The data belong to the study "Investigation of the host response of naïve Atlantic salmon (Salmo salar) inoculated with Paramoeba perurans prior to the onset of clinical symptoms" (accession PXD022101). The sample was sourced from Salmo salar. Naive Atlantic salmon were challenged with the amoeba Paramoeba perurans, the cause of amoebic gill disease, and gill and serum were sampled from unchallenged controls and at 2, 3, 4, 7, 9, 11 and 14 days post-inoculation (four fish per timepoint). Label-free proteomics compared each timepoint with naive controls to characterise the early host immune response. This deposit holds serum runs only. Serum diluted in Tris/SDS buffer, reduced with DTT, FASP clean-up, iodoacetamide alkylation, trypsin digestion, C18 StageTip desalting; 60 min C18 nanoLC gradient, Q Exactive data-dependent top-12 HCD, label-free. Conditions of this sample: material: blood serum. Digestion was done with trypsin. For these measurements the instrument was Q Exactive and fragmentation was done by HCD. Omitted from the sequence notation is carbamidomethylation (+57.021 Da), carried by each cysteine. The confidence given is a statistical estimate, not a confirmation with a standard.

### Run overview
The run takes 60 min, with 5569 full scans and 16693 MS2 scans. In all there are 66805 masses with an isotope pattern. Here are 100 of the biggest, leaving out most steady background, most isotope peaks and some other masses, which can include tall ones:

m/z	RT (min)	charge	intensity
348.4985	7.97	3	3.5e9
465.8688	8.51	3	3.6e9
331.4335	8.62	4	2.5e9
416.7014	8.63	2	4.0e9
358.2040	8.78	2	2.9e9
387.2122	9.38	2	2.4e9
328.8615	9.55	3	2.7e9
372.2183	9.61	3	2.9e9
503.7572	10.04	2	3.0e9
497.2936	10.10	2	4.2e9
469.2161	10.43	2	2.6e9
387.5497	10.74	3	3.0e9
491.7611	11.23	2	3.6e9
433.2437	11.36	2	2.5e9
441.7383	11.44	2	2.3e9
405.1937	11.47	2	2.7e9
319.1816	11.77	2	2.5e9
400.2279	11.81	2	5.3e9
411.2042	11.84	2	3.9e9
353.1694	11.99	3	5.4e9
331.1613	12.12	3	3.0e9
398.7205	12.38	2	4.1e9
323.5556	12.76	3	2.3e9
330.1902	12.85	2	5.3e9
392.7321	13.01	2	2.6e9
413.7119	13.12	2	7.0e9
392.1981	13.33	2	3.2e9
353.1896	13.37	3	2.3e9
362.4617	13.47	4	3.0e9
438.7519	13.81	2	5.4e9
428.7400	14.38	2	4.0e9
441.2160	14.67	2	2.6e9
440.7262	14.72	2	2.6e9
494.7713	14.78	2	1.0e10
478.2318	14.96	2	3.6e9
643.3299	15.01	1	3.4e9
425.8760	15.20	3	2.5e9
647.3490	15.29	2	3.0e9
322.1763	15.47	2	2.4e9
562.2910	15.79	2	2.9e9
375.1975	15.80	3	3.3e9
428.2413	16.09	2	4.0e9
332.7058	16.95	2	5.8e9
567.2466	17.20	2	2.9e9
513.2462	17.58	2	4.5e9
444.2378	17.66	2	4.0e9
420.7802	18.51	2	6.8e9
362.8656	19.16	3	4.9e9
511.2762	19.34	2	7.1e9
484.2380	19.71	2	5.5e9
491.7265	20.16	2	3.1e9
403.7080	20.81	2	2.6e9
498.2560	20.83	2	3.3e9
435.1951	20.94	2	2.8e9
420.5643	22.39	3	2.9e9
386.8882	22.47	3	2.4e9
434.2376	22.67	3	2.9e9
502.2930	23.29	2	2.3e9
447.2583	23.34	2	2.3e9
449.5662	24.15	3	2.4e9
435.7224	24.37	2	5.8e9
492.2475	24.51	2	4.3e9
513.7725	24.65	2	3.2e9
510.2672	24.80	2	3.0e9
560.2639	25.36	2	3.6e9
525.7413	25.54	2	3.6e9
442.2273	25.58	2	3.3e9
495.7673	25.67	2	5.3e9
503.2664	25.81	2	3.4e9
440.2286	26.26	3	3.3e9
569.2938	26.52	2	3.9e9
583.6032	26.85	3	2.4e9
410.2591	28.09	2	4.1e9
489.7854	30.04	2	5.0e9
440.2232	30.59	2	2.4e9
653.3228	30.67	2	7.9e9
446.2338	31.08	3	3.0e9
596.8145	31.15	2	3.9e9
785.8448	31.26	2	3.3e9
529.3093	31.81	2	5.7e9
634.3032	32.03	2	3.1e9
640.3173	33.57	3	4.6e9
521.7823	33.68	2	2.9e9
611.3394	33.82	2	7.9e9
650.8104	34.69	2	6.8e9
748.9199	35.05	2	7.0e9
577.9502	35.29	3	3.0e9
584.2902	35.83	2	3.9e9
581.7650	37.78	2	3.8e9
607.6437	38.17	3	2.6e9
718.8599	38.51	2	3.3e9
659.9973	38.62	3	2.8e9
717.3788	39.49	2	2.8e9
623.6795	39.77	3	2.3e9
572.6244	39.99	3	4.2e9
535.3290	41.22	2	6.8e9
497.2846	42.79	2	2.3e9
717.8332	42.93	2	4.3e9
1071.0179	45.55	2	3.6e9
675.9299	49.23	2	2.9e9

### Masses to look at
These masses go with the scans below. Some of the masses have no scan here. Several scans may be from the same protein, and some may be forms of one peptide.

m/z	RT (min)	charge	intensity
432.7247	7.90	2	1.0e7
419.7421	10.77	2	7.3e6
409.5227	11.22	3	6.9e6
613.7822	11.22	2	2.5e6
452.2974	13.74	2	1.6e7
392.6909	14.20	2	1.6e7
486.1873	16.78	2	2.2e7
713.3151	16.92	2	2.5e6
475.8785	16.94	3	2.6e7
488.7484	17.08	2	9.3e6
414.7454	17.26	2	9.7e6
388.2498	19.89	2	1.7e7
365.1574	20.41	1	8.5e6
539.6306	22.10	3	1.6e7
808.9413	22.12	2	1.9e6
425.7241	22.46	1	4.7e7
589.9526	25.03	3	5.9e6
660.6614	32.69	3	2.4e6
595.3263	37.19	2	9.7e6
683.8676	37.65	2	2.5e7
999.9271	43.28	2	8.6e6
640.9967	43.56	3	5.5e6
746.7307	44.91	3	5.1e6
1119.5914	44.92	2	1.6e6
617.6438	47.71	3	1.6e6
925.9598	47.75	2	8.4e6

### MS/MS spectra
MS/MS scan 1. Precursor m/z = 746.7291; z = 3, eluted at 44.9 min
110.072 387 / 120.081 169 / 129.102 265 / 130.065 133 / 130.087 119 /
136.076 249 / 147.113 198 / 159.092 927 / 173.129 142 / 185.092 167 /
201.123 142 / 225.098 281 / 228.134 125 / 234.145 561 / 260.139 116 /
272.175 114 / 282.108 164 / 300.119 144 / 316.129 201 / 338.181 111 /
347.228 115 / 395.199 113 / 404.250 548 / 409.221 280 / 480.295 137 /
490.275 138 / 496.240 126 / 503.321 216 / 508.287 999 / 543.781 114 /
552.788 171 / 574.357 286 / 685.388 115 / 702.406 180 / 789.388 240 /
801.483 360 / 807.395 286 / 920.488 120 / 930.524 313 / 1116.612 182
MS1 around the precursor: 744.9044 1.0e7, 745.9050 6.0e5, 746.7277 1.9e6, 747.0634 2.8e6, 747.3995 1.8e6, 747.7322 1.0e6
Labelled peaks: y1 147.113; y2 234.145; y3 347.228; y4 404.250; y5 503.321; y6 574.357; y7 702.406; y8 801.483; y9 930.524; y10 1116.612; b2 225.098; b3 338.181; b4 409.221; b5 508.287; b8 807.395; b9 920.488; y1-H2O 129.102; y1-NH3 130.087; y7-NH3 685.388; b5-H2O 490.275; b8-H2O 789.388; b8-H2O^2 395.199; b11-H2O^2 552.788; a5 480.295; int. SI-CO 173.129; int. SI 201.123; int. VQ 228.134; int. PDS-H2O 282.108; int. PDS 300.119; int. WE 316.129; immonium H 110.072; immonium W 159.092
What it could be:
1. HSIAVPDSITTWEVQAVGISK (almost certain)
Protein: Complement C4-B (LOC106581002, A0A1S3NRS7)

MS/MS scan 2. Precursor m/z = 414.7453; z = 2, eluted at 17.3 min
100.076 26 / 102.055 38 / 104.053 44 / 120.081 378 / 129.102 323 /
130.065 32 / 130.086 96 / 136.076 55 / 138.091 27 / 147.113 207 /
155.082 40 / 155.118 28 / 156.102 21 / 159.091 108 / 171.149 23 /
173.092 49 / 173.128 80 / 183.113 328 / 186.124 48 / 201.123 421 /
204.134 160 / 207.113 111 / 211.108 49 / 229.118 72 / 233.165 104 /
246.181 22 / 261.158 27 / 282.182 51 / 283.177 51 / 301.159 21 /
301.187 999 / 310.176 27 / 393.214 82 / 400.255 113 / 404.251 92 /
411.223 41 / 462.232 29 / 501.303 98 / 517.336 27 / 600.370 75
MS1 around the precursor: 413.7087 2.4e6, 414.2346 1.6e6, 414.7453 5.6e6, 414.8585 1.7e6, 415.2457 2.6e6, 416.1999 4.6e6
Labelled peaks: y1 147.113; y2 204.134; y3 301.187; y4 400.255; y5 501.303; y6 600.370; b2 229.118; y1-H2O 129.102; y1-NH3 130.086; y2-H2O 186.124; y3-H2O 283.177; b2-H2O 211.108; b3-H2O 310.176; b4-H2O 411.223; a1 102.055; a2 201.123; int. PG 155.082
What it could be:
1. EVVTVPGK (almost certain)
Protein: Complement C4-B (LOC106581002, A0A1S3NRS7)

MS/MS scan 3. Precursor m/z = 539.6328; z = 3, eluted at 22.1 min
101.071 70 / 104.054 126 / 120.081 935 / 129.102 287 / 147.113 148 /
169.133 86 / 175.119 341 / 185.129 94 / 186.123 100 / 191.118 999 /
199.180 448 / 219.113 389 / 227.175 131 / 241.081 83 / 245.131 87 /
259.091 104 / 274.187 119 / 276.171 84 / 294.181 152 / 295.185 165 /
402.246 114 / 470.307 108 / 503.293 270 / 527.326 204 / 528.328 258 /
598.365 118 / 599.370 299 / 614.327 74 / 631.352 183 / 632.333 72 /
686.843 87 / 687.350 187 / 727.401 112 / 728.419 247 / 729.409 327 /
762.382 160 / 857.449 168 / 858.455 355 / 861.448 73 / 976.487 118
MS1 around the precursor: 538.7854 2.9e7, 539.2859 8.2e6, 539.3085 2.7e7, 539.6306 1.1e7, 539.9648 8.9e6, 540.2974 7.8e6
Labelled peaks: y1 175.119; y2 274.187; y4 402.246; y5 503.293; y6 631.352; y9 976.487; b2 227.175; y6-NH3 614.327; y13-NH3^2 687.350; a2 199.180; immonium Q 101.071; immonium M 104.054
What it could be:
1. ILQTGKDVMQTGAVR (almost certain)
Protein: Complement C4-B (LOC106581002, A0A1S3NRS7)

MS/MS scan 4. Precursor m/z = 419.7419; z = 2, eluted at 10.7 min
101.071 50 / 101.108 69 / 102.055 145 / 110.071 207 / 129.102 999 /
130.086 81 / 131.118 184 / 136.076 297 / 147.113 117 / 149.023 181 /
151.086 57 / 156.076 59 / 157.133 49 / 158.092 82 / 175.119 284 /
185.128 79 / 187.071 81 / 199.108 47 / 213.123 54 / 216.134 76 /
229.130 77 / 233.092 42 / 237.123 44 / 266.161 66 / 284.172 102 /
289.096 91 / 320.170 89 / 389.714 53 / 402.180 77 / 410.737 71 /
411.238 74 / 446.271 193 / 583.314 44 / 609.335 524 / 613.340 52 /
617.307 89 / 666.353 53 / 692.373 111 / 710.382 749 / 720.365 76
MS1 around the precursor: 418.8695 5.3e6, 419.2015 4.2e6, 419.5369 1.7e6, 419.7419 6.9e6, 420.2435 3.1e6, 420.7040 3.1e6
Labelled peaks: y1 175.119; y4 446.271; y5 609.335; y6 710.382; y1-NH3 158.092; y2-NH3 229.130; y6-H2O 692.373; b2-NH3 213.123; a1 101.108; precursor-H2O^2 410.737; int. LA-CO 157.133; int. LA 185.128; immonium Y 136.076; precursor-H2O^2 iso1 411.238
What it could be:
1. KTYSLAR (almost certain)
Protein: Complement C4-B (LOC106581002, A0A1S3NRS7)

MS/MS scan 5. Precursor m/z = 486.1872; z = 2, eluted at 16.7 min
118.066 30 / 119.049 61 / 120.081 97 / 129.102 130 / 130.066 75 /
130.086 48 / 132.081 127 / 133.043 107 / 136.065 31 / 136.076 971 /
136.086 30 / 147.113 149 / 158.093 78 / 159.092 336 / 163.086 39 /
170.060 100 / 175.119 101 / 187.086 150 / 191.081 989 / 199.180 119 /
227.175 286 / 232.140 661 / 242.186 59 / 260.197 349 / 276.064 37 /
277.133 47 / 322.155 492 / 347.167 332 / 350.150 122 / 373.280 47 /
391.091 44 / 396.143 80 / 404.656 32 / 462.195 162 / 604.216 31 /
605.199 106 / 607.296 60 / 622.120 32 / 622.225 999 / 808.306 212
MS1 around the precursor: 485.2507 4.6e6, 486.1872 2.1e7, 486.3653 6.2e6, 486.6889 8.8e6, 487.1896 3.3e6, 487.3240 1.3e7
Labelled peaks: y1 175.119; y2 232.140; y3 347.167; y4 462.195; y5 622.225; y6 808.306; y6^2 404.656; b2 350.150; y1-NH3 158.093; y5-H2O 604.216; y5-NH3 605.199; y6-NH3^2 396.143; a2 322.155; int. CD 276.064; int. CDD 391.091; immonium C(cam) 133.043; immonium Y 136.076; immonium W 159.092
What it could be:
1. YWCDDGR (almost certain)
Protein: lysozyme (LYSC2, B5XA65)

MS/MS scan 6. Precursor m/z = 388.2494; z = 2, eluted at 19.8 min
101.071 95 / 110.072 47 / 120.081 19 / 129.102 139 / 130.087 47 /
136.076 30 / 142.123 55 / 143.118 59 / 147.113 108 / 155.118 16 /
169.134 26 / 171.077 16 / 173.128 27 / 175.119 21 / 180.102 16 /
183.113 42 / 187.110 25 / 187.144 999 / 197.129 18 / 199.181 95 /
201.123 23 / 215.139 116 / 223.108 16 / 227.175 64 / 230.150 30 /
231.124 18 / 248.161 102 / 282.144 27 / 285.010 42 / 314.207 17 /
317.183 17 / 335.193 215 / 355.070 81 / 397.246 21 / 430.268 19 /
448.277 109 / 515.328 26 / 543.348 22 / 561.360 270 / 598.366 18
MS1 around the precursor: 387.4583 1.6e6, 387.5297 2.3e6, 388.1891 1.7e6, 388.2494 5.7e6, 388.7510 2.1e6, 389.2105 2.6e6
Labelled peaks: y1 147.113; y2 248.161; y3 335.193; y4 448.277; y5 561.360; b2 215.139; y1-H2O 129.102; y1-NH3 130.087; y2-H2O 230.150; y3-H2O 317.183; y4-H2O 430.268; y5-H2O 543.348; b2-H2O 197.129; a2 187.144; int. LS-CO 173.128; int. LS-H2O 183.113; int. II-CO 199.181; int. LS 201.123; int. II 227.175; int. ILS 314.207
What it could be:
1. TIILSTK (about even)
2. TILLSTK (about even)
Protein: Complement C4-B (LOC106581002, A0A1S3NRS7)

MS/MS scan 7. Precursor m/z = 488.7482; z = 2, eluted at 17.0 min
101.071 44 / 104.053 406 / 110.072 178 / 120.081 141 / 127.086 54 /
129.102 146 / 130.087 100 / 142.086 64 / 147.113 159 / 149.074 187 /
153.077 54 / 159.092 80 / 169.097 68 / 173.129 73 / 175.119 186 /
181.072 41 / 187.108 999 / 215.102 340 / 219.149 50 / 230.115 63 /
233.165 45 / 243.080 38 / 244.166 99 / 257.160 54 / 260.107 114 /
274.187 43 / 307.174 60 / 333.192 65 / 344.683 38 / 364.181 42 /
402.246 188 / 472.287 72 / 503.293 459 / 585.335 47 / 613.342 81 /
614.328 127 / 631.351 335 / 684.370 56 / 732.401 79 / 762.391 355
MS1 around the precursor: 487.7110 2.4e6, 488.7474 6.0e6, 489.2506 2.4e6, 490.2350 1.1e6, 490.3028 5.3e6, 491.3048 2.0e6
Compared with scan 3, the neutral mass is about 640.39 Da lighter. Recurring here: that scan's y1, y2, y4, y5 and y6.
Labelled peaks: y1 175.119; y2 274.187; y4 402.246; y5 503.293; y6 631.351; y7 762.391; b2 215.102; y2-NH3 257.160; y6-H2O 613.342; y6-NH3 614.328; y6-H2O^2 307.174; a2 187.108; int. QT 230.115; int. MQ 260.107; immonium Q 101.071; immonium M 104.053
What it could be:
1. DVMQTGAVR (almost certain)
Protein: Complement C4-B (LOC106581002, A0A1S3NRS7)

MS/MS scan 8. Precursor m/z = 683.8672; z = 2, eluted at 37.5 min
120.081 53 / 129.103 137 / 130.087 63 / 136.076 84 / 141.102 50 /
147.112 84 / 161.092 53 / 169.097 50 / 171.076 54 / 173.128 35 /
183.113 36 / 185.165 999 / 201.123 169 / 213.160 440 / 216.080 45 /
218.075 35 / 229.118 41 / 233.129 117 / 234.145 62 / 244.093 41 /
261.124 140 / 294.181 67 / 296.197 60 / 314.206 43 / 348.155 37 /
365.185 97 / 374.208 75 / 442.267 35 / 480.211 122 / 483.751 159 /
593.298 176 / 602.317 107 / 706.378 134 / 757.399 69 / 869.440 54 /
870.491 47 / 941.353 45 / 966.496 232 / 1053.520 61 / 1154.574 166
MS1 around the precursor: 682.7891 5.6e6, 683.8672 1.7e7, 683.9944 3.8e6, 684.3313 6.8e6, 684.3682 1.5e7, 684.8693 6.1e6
Labelled peaks: y1 147.112; y2 234.145; y3 365.185; y4 480.211; y5 593.298; y6 706.378; y7 869.440; y8 966.496; y8^2 483.751; y9 1053.520; y10 1154.574; b2 213.160; b3 314.206; y1-H2O 129.103; y1-NH3 130.087; y3-NH3 348.155; b3-H2O 296.197; a2 185.165; int. VT-CO 173.128; int. VT-H2O 183.113; int. VT 201.123; int. ID 229.118; int. PY-CO 233.129; int. PY 261.124; int. PYI 374.208; int. PYIID 602.317; immonium Y 136.076
What it could be:
1. IVTSPYIIDMSK (almost certain)
Protein: Complement C4-B (LOC106581002, A0A1S3NRS7)

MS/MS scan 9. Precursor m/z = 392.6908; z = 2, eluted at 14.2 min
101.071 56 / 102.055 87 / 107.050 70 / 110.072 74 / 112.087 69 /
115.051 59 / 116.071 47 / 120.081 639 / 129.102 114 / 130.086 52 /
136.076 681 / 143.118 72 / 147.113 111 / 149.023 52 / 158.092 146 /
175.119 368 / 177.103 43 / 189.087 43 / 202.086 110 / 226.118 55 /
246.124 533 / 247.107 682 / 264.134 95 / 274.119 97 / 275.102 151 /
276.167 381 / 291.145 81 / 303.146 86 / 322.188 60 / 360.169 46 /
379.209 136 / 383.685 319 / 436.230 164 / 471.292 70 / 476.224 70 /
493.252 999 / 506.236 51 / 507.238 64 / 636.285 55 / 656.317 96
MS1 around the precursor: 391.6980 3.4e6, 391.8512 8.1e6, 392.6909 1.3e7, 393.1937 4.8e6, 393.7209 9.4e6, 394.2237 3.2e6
Labelled peaks: y1 175.119; y2 322.188; y3 379.209; y4 436.230; y5 493.252; y6 656.317; y1-NH3 158.092; y5-NH3 476.224; b2-H2O 274.119; b2-NH3 275.102; a1 101.071; a2 264.134; precursor-H2O^2 383.685; int. GG 115.051; immonium R-NH3 112.087; immonium F 120.081; immonium Y 136.076
What it could be:
1. QYGGGFR (almost certain)
Protein: Complement C4-B (LOC106581002, A0A1S3NRS7)

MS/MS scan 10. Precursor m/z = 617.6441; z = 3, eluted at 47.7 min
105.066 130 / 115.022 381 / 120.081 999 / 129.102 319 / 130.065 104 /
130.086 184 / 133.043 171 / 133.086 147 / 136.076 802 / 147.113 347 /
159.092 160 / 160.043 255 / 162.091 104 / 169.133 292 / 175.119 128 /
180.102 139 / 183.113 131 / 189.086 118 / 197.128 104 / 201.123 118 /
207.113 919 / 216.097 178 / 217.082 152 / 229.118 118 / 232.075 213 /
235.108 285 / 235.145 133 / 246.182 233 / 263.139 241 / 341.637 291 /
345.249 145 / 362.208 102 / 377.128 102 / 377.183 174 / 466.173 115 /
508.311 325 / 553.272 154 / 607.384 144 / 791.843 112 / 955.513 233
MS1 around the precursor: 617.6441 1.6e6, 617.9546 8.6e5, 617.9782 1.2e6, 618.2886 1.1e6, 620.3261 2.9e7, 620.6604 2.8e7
Labelled peaks: y1 147.113; y2 246.182; y3 345.249; y4 508.311; y5 607.384; y8 955.513; b2 235.108; b4 466.173; y1-H2O 129.102; y1-NH3 130.086; a2 207.113; int. PV-CO 169.133; int. PV 197.128; int. AC 232.075; int. YV-CO 235.145; int. YV 263.139; int. VYV 362.208; int. NYV 377.183; immonium F 120.081; immonium C(cam) 133.043; immonium Y 136.076
What it could be:
1. SFACFSPVANYVYVVK (almost certain)
Protein: Complement C4-B (LOC106581002, A0A1S3NRS7)

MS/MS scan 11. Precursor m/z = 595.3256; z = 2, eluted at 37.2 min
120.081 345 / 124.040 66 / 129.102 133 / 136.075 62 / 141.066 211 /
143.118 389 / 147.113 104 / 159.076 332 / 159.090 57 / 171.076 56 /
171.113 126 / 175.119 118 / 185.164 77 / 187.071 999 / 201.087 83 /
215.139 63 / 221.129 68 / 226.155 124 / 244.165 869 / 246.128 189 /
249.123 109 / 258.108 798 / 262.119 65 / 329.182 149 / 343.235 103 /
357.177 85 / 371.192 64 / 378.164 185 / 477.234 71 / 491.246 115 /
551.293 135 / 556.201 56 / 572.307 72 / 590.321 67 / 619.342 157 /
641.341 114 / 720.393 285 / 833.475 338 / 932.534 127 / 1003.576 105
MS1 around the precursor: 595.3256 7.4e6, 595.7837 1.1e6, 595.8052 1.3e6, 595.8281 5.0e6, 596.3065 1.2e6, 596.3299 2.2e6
Labelled peaks: y1 147.113; y2 244.165; y3 343.235; y5 619.342; y6 720.393; y7 833.475; y8 932.534; y9 1003.576; b2 187.071; b3 258.108; b4 357.177; y1-H2O 129.102; y2-H2O 226.155; a2 159.076; a4 329.182; int. AV-CO 143.118; int. AV 171.113; int. EA 201.087; int. LT 215.139; int. TF-CO 221.129; int. TF 249.123; int. TFE 378.164; int. TFEV 477.234; int. LTFE 491.246; immonium F 120.081
What it could be:
1. GEAVLTFEVPK (almost certain)
Protein: Complement C4-B (LOC106581002, A0A1S3NRS7)

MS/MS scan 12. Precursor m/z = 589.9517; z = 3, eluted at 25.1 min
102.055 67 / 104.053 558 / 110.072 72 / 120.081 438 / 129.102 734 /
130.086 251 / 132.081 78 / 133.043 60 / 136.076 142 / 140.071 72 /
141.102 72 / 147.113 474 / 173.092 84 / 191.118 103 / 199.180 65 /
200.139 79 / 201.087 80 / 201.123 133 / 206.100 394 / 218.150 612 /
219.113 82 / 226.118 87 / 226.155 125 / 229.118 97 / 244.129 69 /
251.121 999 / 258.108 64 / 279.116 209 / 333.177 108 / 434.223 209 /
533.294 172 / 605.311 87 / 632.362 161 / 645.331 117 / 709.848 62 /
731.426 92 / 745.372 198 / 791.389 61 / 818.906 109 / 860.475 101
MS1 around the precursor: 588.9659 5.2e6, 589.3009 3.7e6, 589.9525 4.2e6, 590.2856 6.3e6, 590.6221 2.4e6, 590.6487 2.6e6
Labelled peaks: y1 147.113; y2 218.150; y3 333.177; y4 434.223; y5 533.294; y6 632.362; y7 731.426; y8 860.475; y12^2 645.331; y13^2 709.848; y14^2 745.372; y15^2 818.906; b2 279.116; y1-H2O 129.102; y1-NH3 130.086; y2-H2O 200.139; y2-NH3 201.123; a2 251.121; int. AE-CO 173.092; int. FA-CO 191.118; int. AE 201.087; int. FA 219.113; int. EV 229.118; int. DK 244.129; int. AEG 258.108; immonium E 102.055; immonium M 104.053; immonium F 120.081
What it could be:
1. MFAEGEDKEVVVTDAK (almost certain)
Protein: Complement C4-B (LOC106581002, A0A1S3NRS7)

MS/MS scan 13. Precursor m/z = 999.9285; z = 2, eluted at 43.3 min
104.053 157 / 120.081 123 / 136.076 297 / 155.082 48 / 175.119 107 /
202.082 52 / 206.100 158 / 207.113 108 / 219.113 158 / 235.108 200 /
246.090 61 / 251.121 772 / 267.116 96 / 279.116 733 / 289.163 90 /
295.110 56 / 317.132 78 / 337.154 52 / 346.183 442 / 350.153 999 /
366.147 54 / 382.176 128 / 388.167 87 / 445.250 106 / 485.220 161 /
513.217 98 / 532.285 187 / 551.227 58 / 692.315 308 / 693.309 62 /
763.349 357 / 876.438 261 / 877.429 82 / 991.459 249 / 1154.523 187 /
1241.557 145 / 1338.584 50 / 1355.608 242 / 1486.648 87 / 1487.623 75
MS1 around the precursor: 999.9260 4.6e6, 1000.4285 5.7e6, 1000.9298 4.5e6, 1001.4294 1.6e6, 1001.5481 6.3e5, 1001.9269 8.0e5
Labelled peaks: y1 175.119; y3 289.163; y4 346.183; y5 445.250; y6 532.285; y7 692.315; y8 763.349; y9 876.438; y10 991.459; y11 1154.523; y12 1241.557; y13 1355.608; y14 1486.648; b2 279.116; b3 350.153; b4 513.217; y13-NH3 1338.584; a2 251.121; a4 485.220; int. NS 202.082; int. AY-CO 207.113; int. FA 219.113; int. AY 235.108; int. MN 246.090; int. YM-CO 267.116; int. YM 295.110; int. AYM 366.147; int. FAY 382.176; immonium M 104.053; immonium F 120.081; immonium Y 136.076
What it could be:
1. MFAYMNSYDLACSVGGGR (almost certain)
Protein: Complement C4-B (LOC106581002, A0A1S3NRS7)

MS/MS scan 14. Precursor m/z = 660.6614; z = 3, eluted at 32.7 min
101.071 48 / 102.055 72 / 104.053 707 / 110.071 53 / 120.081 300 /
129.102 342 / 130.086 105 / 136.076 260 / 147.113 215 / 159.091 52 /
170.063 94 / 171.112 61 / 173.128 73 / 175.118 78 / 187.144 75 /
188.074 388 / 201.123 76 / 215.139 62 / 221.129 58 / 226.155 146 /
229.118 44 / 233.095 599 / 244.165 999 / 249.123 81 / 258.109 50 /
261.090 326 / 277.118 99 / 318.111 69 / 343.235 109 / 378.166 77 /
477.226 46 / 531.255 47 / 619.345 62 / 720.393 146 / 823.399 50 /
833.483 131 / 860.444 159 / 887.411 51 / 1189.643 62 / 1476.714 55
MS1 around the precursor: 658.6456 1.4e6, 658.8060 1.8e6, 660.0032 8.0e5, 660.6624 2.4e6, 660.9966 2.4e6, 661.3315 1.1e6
Relative to scan 11, the neutral mass is about 790.33 Da heavier. Recurring here: scan 11's y1, y2, y3, y5, y6 and y7.
Labelled peaks: y1 147.113; y2 244.165; y3 343.235; y5 619.345; y6 720.393; y7 833.483; y11 1189.643; y17^2 860.444; b2 261.090; b3 318.111; y1-H2O 129.102; y1-NH3 130.086; y2-H2O 226.155; a2 233.095; int. AV 171.112; int. LT-CO 187.144; int. EV-CO 201.123; int. LT 215.139; int. TF-CO 221.129; int. EV 229.118; int. TF 249.123; int. GEA 258.109; int. FE 277.118; int. TFE 378.166; immonium E 102.055; immonium M 104.053; immonium F 120.081
What it could be:
1. MEGSGNSKGEAVLTFEVPK (almost certain)
Protein: Complement C4-B (LOC106581002, A0A1S3NRS7)

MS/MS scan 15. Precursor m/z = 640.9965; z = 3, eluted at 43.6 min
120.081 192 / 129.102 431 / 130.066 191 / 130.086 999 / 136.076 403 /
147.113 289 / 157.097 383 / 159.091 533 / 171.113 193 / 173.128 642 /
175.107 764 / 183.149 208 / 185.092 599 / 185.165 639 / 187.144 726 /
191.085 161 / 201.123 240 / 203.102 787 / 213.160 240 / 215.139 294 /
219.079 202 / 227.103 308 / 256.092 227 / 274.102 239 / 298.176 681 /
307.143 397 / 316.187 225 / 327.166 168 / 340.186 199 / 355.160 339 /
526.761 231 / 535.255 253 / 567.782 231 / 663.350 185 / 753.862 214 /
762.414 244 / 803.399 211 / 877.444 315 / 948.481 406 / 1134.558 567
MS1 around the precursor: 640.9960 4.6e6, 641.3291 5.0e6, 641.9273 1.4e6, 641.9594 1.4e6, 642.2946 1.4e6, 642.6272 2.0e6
Labelled peaks: y1 147.113; y2 307.143; y4 535.255; y5 663.350; y6 762.414; y7 877.444; y8 948.481; y9 1134.558; y9^2 567.782; y13^2 753.862; y14^2 803.399; b2 203.102; b3 316.187; y1-H2O 129.102; y1-NH3 130.086; b2-H2O 185.092; b3-H2O 298.176; a2 175.107; int. VA 171.113; int. IV-CO 185.165; int. TI-CO 187.144; int. IV 213.160; int. TI 215.139; int. ADS-H2O 256.092; int. ADS 274.102; immonium W 159.091
What it could be:
1. TTIVADSVWADVKDICK (almost certain)
Protein: Complement C4-B (LOC106581002, A0A1S3NRS7)

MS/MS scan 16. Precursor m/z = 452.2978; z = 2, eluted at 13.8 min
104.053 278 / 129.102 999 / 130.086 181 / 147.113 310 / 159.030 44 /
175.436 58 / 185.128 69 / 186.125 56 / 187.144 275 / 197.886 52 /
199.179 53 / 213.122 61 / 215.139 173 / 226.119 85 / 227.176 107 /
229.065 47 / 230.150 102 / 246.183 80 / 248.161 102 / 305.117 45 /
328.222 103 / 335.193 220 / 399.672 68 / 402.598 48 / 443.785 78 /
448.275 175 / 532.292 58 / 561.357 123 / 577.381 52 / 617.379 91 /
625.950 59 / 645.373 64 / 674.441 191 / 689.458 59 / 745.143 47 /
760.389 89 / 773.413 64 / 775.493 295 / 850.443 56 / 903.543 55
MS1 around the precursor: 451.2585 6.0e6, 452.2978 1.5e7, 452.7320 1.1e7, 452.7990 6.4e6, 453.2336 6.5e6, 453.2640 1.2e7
Labelled peaks: y1 147.113; y2 248.161; y3 335.193; y4 448.275; y5 561.357; y6 674.441; y7 775.493; b2 230.150; y1-H2O 129.102; y1-NH3 130.086; b2-NH3 213.122; precursor-NH3^2 443.785; int. TII 328.222
What it could be:
1. KTIILSTK (almost certain)
Protein: Complement C4-B (LOC106581002, A0A1S3NRS7)

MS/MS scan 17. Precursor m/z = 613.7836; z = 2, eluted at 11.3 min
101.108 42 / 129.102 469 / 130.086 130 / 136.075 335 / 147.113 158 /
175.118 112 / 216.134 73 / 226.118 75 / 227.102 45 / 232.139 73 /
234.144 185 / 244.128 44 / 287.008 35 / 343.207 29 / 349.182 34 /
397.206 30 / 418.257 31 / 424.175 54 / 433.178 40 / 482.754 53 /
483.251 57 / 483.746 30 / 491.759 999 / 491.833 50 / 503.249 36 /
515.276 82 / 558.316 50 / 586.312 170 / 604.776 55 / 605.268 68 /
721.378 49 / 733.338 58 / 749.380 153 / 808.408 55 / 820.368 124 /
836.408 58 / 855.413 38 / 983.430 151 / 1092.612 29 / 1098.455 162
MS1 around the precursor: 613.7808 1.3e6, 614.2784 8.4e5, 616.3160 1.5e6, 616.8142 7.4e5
Labelled peaks: y1 175.118; y2 232.139; y6 733.338; y7 820.368; y8 983.430; y9 1098.455; b2 244.128; b2-H2O 226.118; b2-NH3 227.102; a1 101.108; a2 216.134; precursor-H2O^2 604.776; precursor-NH3^2 605.268; immonium Y 136.075
What it could be:
1. KDYSCNNIGR (almost certain)
Protein: Complement C4-B (LOC106581002, A0A1S3NRS7)

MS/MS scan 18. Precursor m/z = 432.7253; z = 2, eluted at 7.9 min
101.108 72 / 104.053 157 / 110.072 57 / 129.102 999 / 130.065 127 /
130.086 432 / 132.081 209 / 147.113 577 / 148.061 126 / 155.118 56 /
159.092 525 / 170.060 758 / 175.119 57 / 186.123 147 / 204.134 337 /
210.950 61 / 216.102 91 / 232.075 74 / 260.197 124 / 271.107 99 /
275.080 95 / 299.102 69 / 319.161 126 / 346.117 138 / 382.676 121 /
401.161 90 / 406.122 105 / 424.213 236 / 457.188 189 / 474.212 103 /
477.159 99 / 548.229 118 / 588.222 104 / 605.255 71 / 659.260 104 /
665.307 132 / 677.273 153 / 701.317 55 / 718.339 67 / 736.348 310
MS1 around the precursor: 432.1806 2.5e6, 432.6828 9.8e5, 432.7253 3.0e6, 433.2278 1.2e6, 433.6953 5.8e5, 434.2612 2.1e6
Labelled peaks: y1 147.113; y2 260.197; y5 665.307; y6 736.348; b4 474.212; b5 605.255; b6 718.339; y1-H2O 129.102; y1-NH3 130.086; b4-NH3 457.188; b5-NH3 588.222; b6-NH3 701.317; a1 101.108; precursor-NH3^2 424.213; int. ACN 346.117; int. CNM 406.122; int. ACNM 477.159; immonium M 104.053
What it could be:
1. KACNMLK (almost certain)
Protein: Complement C4-B (LOC106581002, A0A1S3NRS7)

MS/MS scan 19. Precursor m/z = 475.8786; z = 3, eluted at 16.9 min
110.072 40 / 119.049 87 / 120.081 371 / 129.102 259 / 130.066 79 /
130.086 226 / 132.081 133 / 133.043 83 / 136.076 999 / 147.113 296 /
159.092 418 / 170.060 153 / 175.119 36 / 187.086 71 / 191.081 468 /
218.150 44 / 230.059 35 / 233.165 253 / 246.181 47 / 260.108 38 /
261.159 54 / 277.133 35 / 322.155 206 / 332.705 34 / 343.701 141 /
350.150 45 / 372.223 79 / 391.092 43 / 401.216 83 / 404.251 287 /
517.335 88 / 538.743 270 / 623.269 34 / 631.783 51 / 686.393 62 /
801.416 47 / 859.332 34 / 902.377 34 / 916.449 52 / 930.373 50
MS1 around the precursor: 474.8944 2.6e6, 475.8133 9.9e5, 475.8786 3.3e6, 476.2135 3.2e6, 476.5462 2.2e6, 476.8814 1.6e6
Compared with scan 5, this peptide measures about 454.25 Da heavier. Shared peaks include scan 5's b2. Moved by the same mass, divided by the ion's charge: that scan's y2 to 686.393 (y7 here), y3 to 801.416 (y8 here), y4 to 916.449 (y9 here), y6^2 to 631.783 (y11^2 here).
Labelled peaks: y1 147.113; y2 218.150; y4 372.223; y7 686.393; y7^2 343.701; y8 801.416; y8^2 401.216; y9 916.449; y10^2 538.743; y11^2 631.783; b2 350.150; y1-H2O 129.102; y1-NH3 130.086; y11-NH3^2 623.269; a2 322.155; int. CDD 391.092; immonium C(cam) 133.043; immonium Y 136.076; immonium W 159.092
What it could be:
1. YWCDDGRTPGAK (almost certain)
Protein: lysozyme (LYSC2, B5XA65)

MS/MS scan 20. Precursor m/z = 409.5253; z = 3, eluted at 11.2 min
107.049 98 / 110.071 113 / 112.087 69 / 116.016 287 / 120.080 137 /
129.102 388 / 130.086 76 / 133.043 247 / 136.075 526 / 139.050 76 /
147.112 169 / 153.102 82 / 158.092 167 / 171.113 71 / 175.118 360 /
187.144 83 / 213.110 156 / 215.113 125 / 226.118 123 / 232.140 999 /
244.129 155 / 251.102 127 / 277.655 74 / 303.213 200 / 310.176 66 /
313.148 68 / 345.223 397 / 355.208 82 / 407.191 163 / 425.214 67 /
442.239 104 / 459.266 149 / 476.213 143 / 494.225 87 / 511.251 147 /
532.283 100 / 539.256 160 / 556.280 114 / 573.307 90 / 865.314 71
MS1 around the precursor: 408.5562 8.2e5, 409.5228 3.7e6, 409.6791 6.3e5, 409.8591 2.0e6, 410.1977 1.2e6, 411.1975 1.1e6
The same neutral mass as scan 17, at another charge and at about the same time. The peaks in common include that scan's b2, y1 and y2.
Labelled peaks: y1 175.118; y2 232.140; y3 345.223; y4 459.266; y5 573.307; b2 244.129; b3 407.191; b4 494.225; y1-NH3 158.092; y2-NH3 215.113; y4-NH3 442.239; y5-NH3 556.280; b2-H2O 226.118; b4-H2O 476.213; b7-NH3 865.314; int. IG 171.113; int. YS 251.102; immonium R-NH3 112.087; immonium C(cam) 133.043; immonium Y 136.075
What it could be:
1. KDYSCNNIGR (almost certain)
Protein: Complement C4-B (LOC106581002, A0A1S3NRS7)

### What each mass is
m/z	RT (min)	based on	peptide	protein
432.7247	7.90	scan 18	KACNMLK	Complement C4-B (A0A1S3NRS7)
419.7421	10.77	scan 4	KTYSLAR	Complement C4-B (A0A1S3NRS7)
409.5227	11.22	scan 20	KDYSCNNIGR	Complement C4-B (A0A1S3NRS7)
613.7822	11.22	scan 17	KDYSCNNIGR	Complement C4-B (A0A1S3NRS7)
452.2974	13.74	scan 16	KTIILSTK	Complement C4-B (A0A1S3NRS7)
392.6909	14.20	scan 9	QYGGGFR	Complement C4-B (A0A1S3NRS7)
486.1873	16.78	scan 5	YWCDDGR	LYSC2
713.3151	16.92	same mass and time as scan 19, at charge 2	YWCDDGRTPGAK	LYSC2
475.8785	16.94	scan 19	YWCDDGRTPGAK	LYSC2
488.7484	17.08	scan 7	DVMQTGAVR	Complement C4-B (A0A1S3NRS7)
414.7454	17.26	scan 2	EVVTVPGK	Complement C4-B (A0A1S3NRS7)
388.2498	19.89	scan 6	TIILSTK (I or L uncertain)	Complement C4-B (A0A1S3NRS7)
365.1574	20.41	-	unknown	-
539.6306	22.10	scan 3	ILQTGKDVMQTGAVR	Complement C4-B (A0A1S3NRS7)
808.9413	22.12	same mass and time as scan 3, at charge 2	ILQTGKDVMQTGAVR	Complement C4-B (A0A1S3NRS7)
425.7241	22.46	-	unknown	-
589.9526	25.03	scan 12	MFAEGEDKEVVVTDAK	Complement C4-B (A0A1S3NRS7)
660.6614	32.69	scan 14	MEGSGNSKGEAVLTFEVPK	Complement C4-B (A0A1S3NRS7)
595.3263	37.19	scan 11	GEAVLTFEVPK	Complement C4-B (A0A1S3NRS7)
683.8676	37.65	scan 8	IVTSPYIIDMSK	Complement C4-B (A0A1S3NRS7)
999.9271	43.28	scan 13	MFAYMNSYDLACSVGGGR	Complement C4-B (A0A1S3NRS7)
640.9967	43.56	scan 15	TTIVADSVWADVKDICK	Complement C4-B (A0A1S3NRS7)
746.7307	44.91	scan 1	HSIAVPDSITTWEVQAVGISK	Complement C4-B (A0A1S3NRS7)
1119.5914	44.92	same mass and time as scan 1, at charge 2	HSIAVPDSITTWEVQAVGISK	Complement C4-B (A0A1S3NRS7)
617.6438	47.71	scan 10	SFACFSPVANYVYVVK	Complement C4-B (A0A1S3NRS7)
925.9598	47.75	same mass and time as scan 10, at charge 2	SFACFSPVANYVYVVK	Complement C4-B (A0A1S3NRS7)

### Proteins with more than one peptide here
- Scans 1, 2, 3, 4, 6, 7, 8, 9, 10, 11, 12, 13, 14, 15, 16, 17, 18 and 20: 17 peptides of Complement C4-B (LOC106581002, A0A1S3NRS7). These scans cover residues 123-130, 349-360, 407-425, 434-449, 546-562, 614-631, 657-666, 743-749, 790-810, 881-888, 1272-1278, 1584-1599, 1619-1633 and 1697-1703 of its 1716 residues.
- Scans 5 and 19: 2 peptides of lysozyme (LYSC2, B5XA65). These scans cover residues 77-88 of its 144 residues.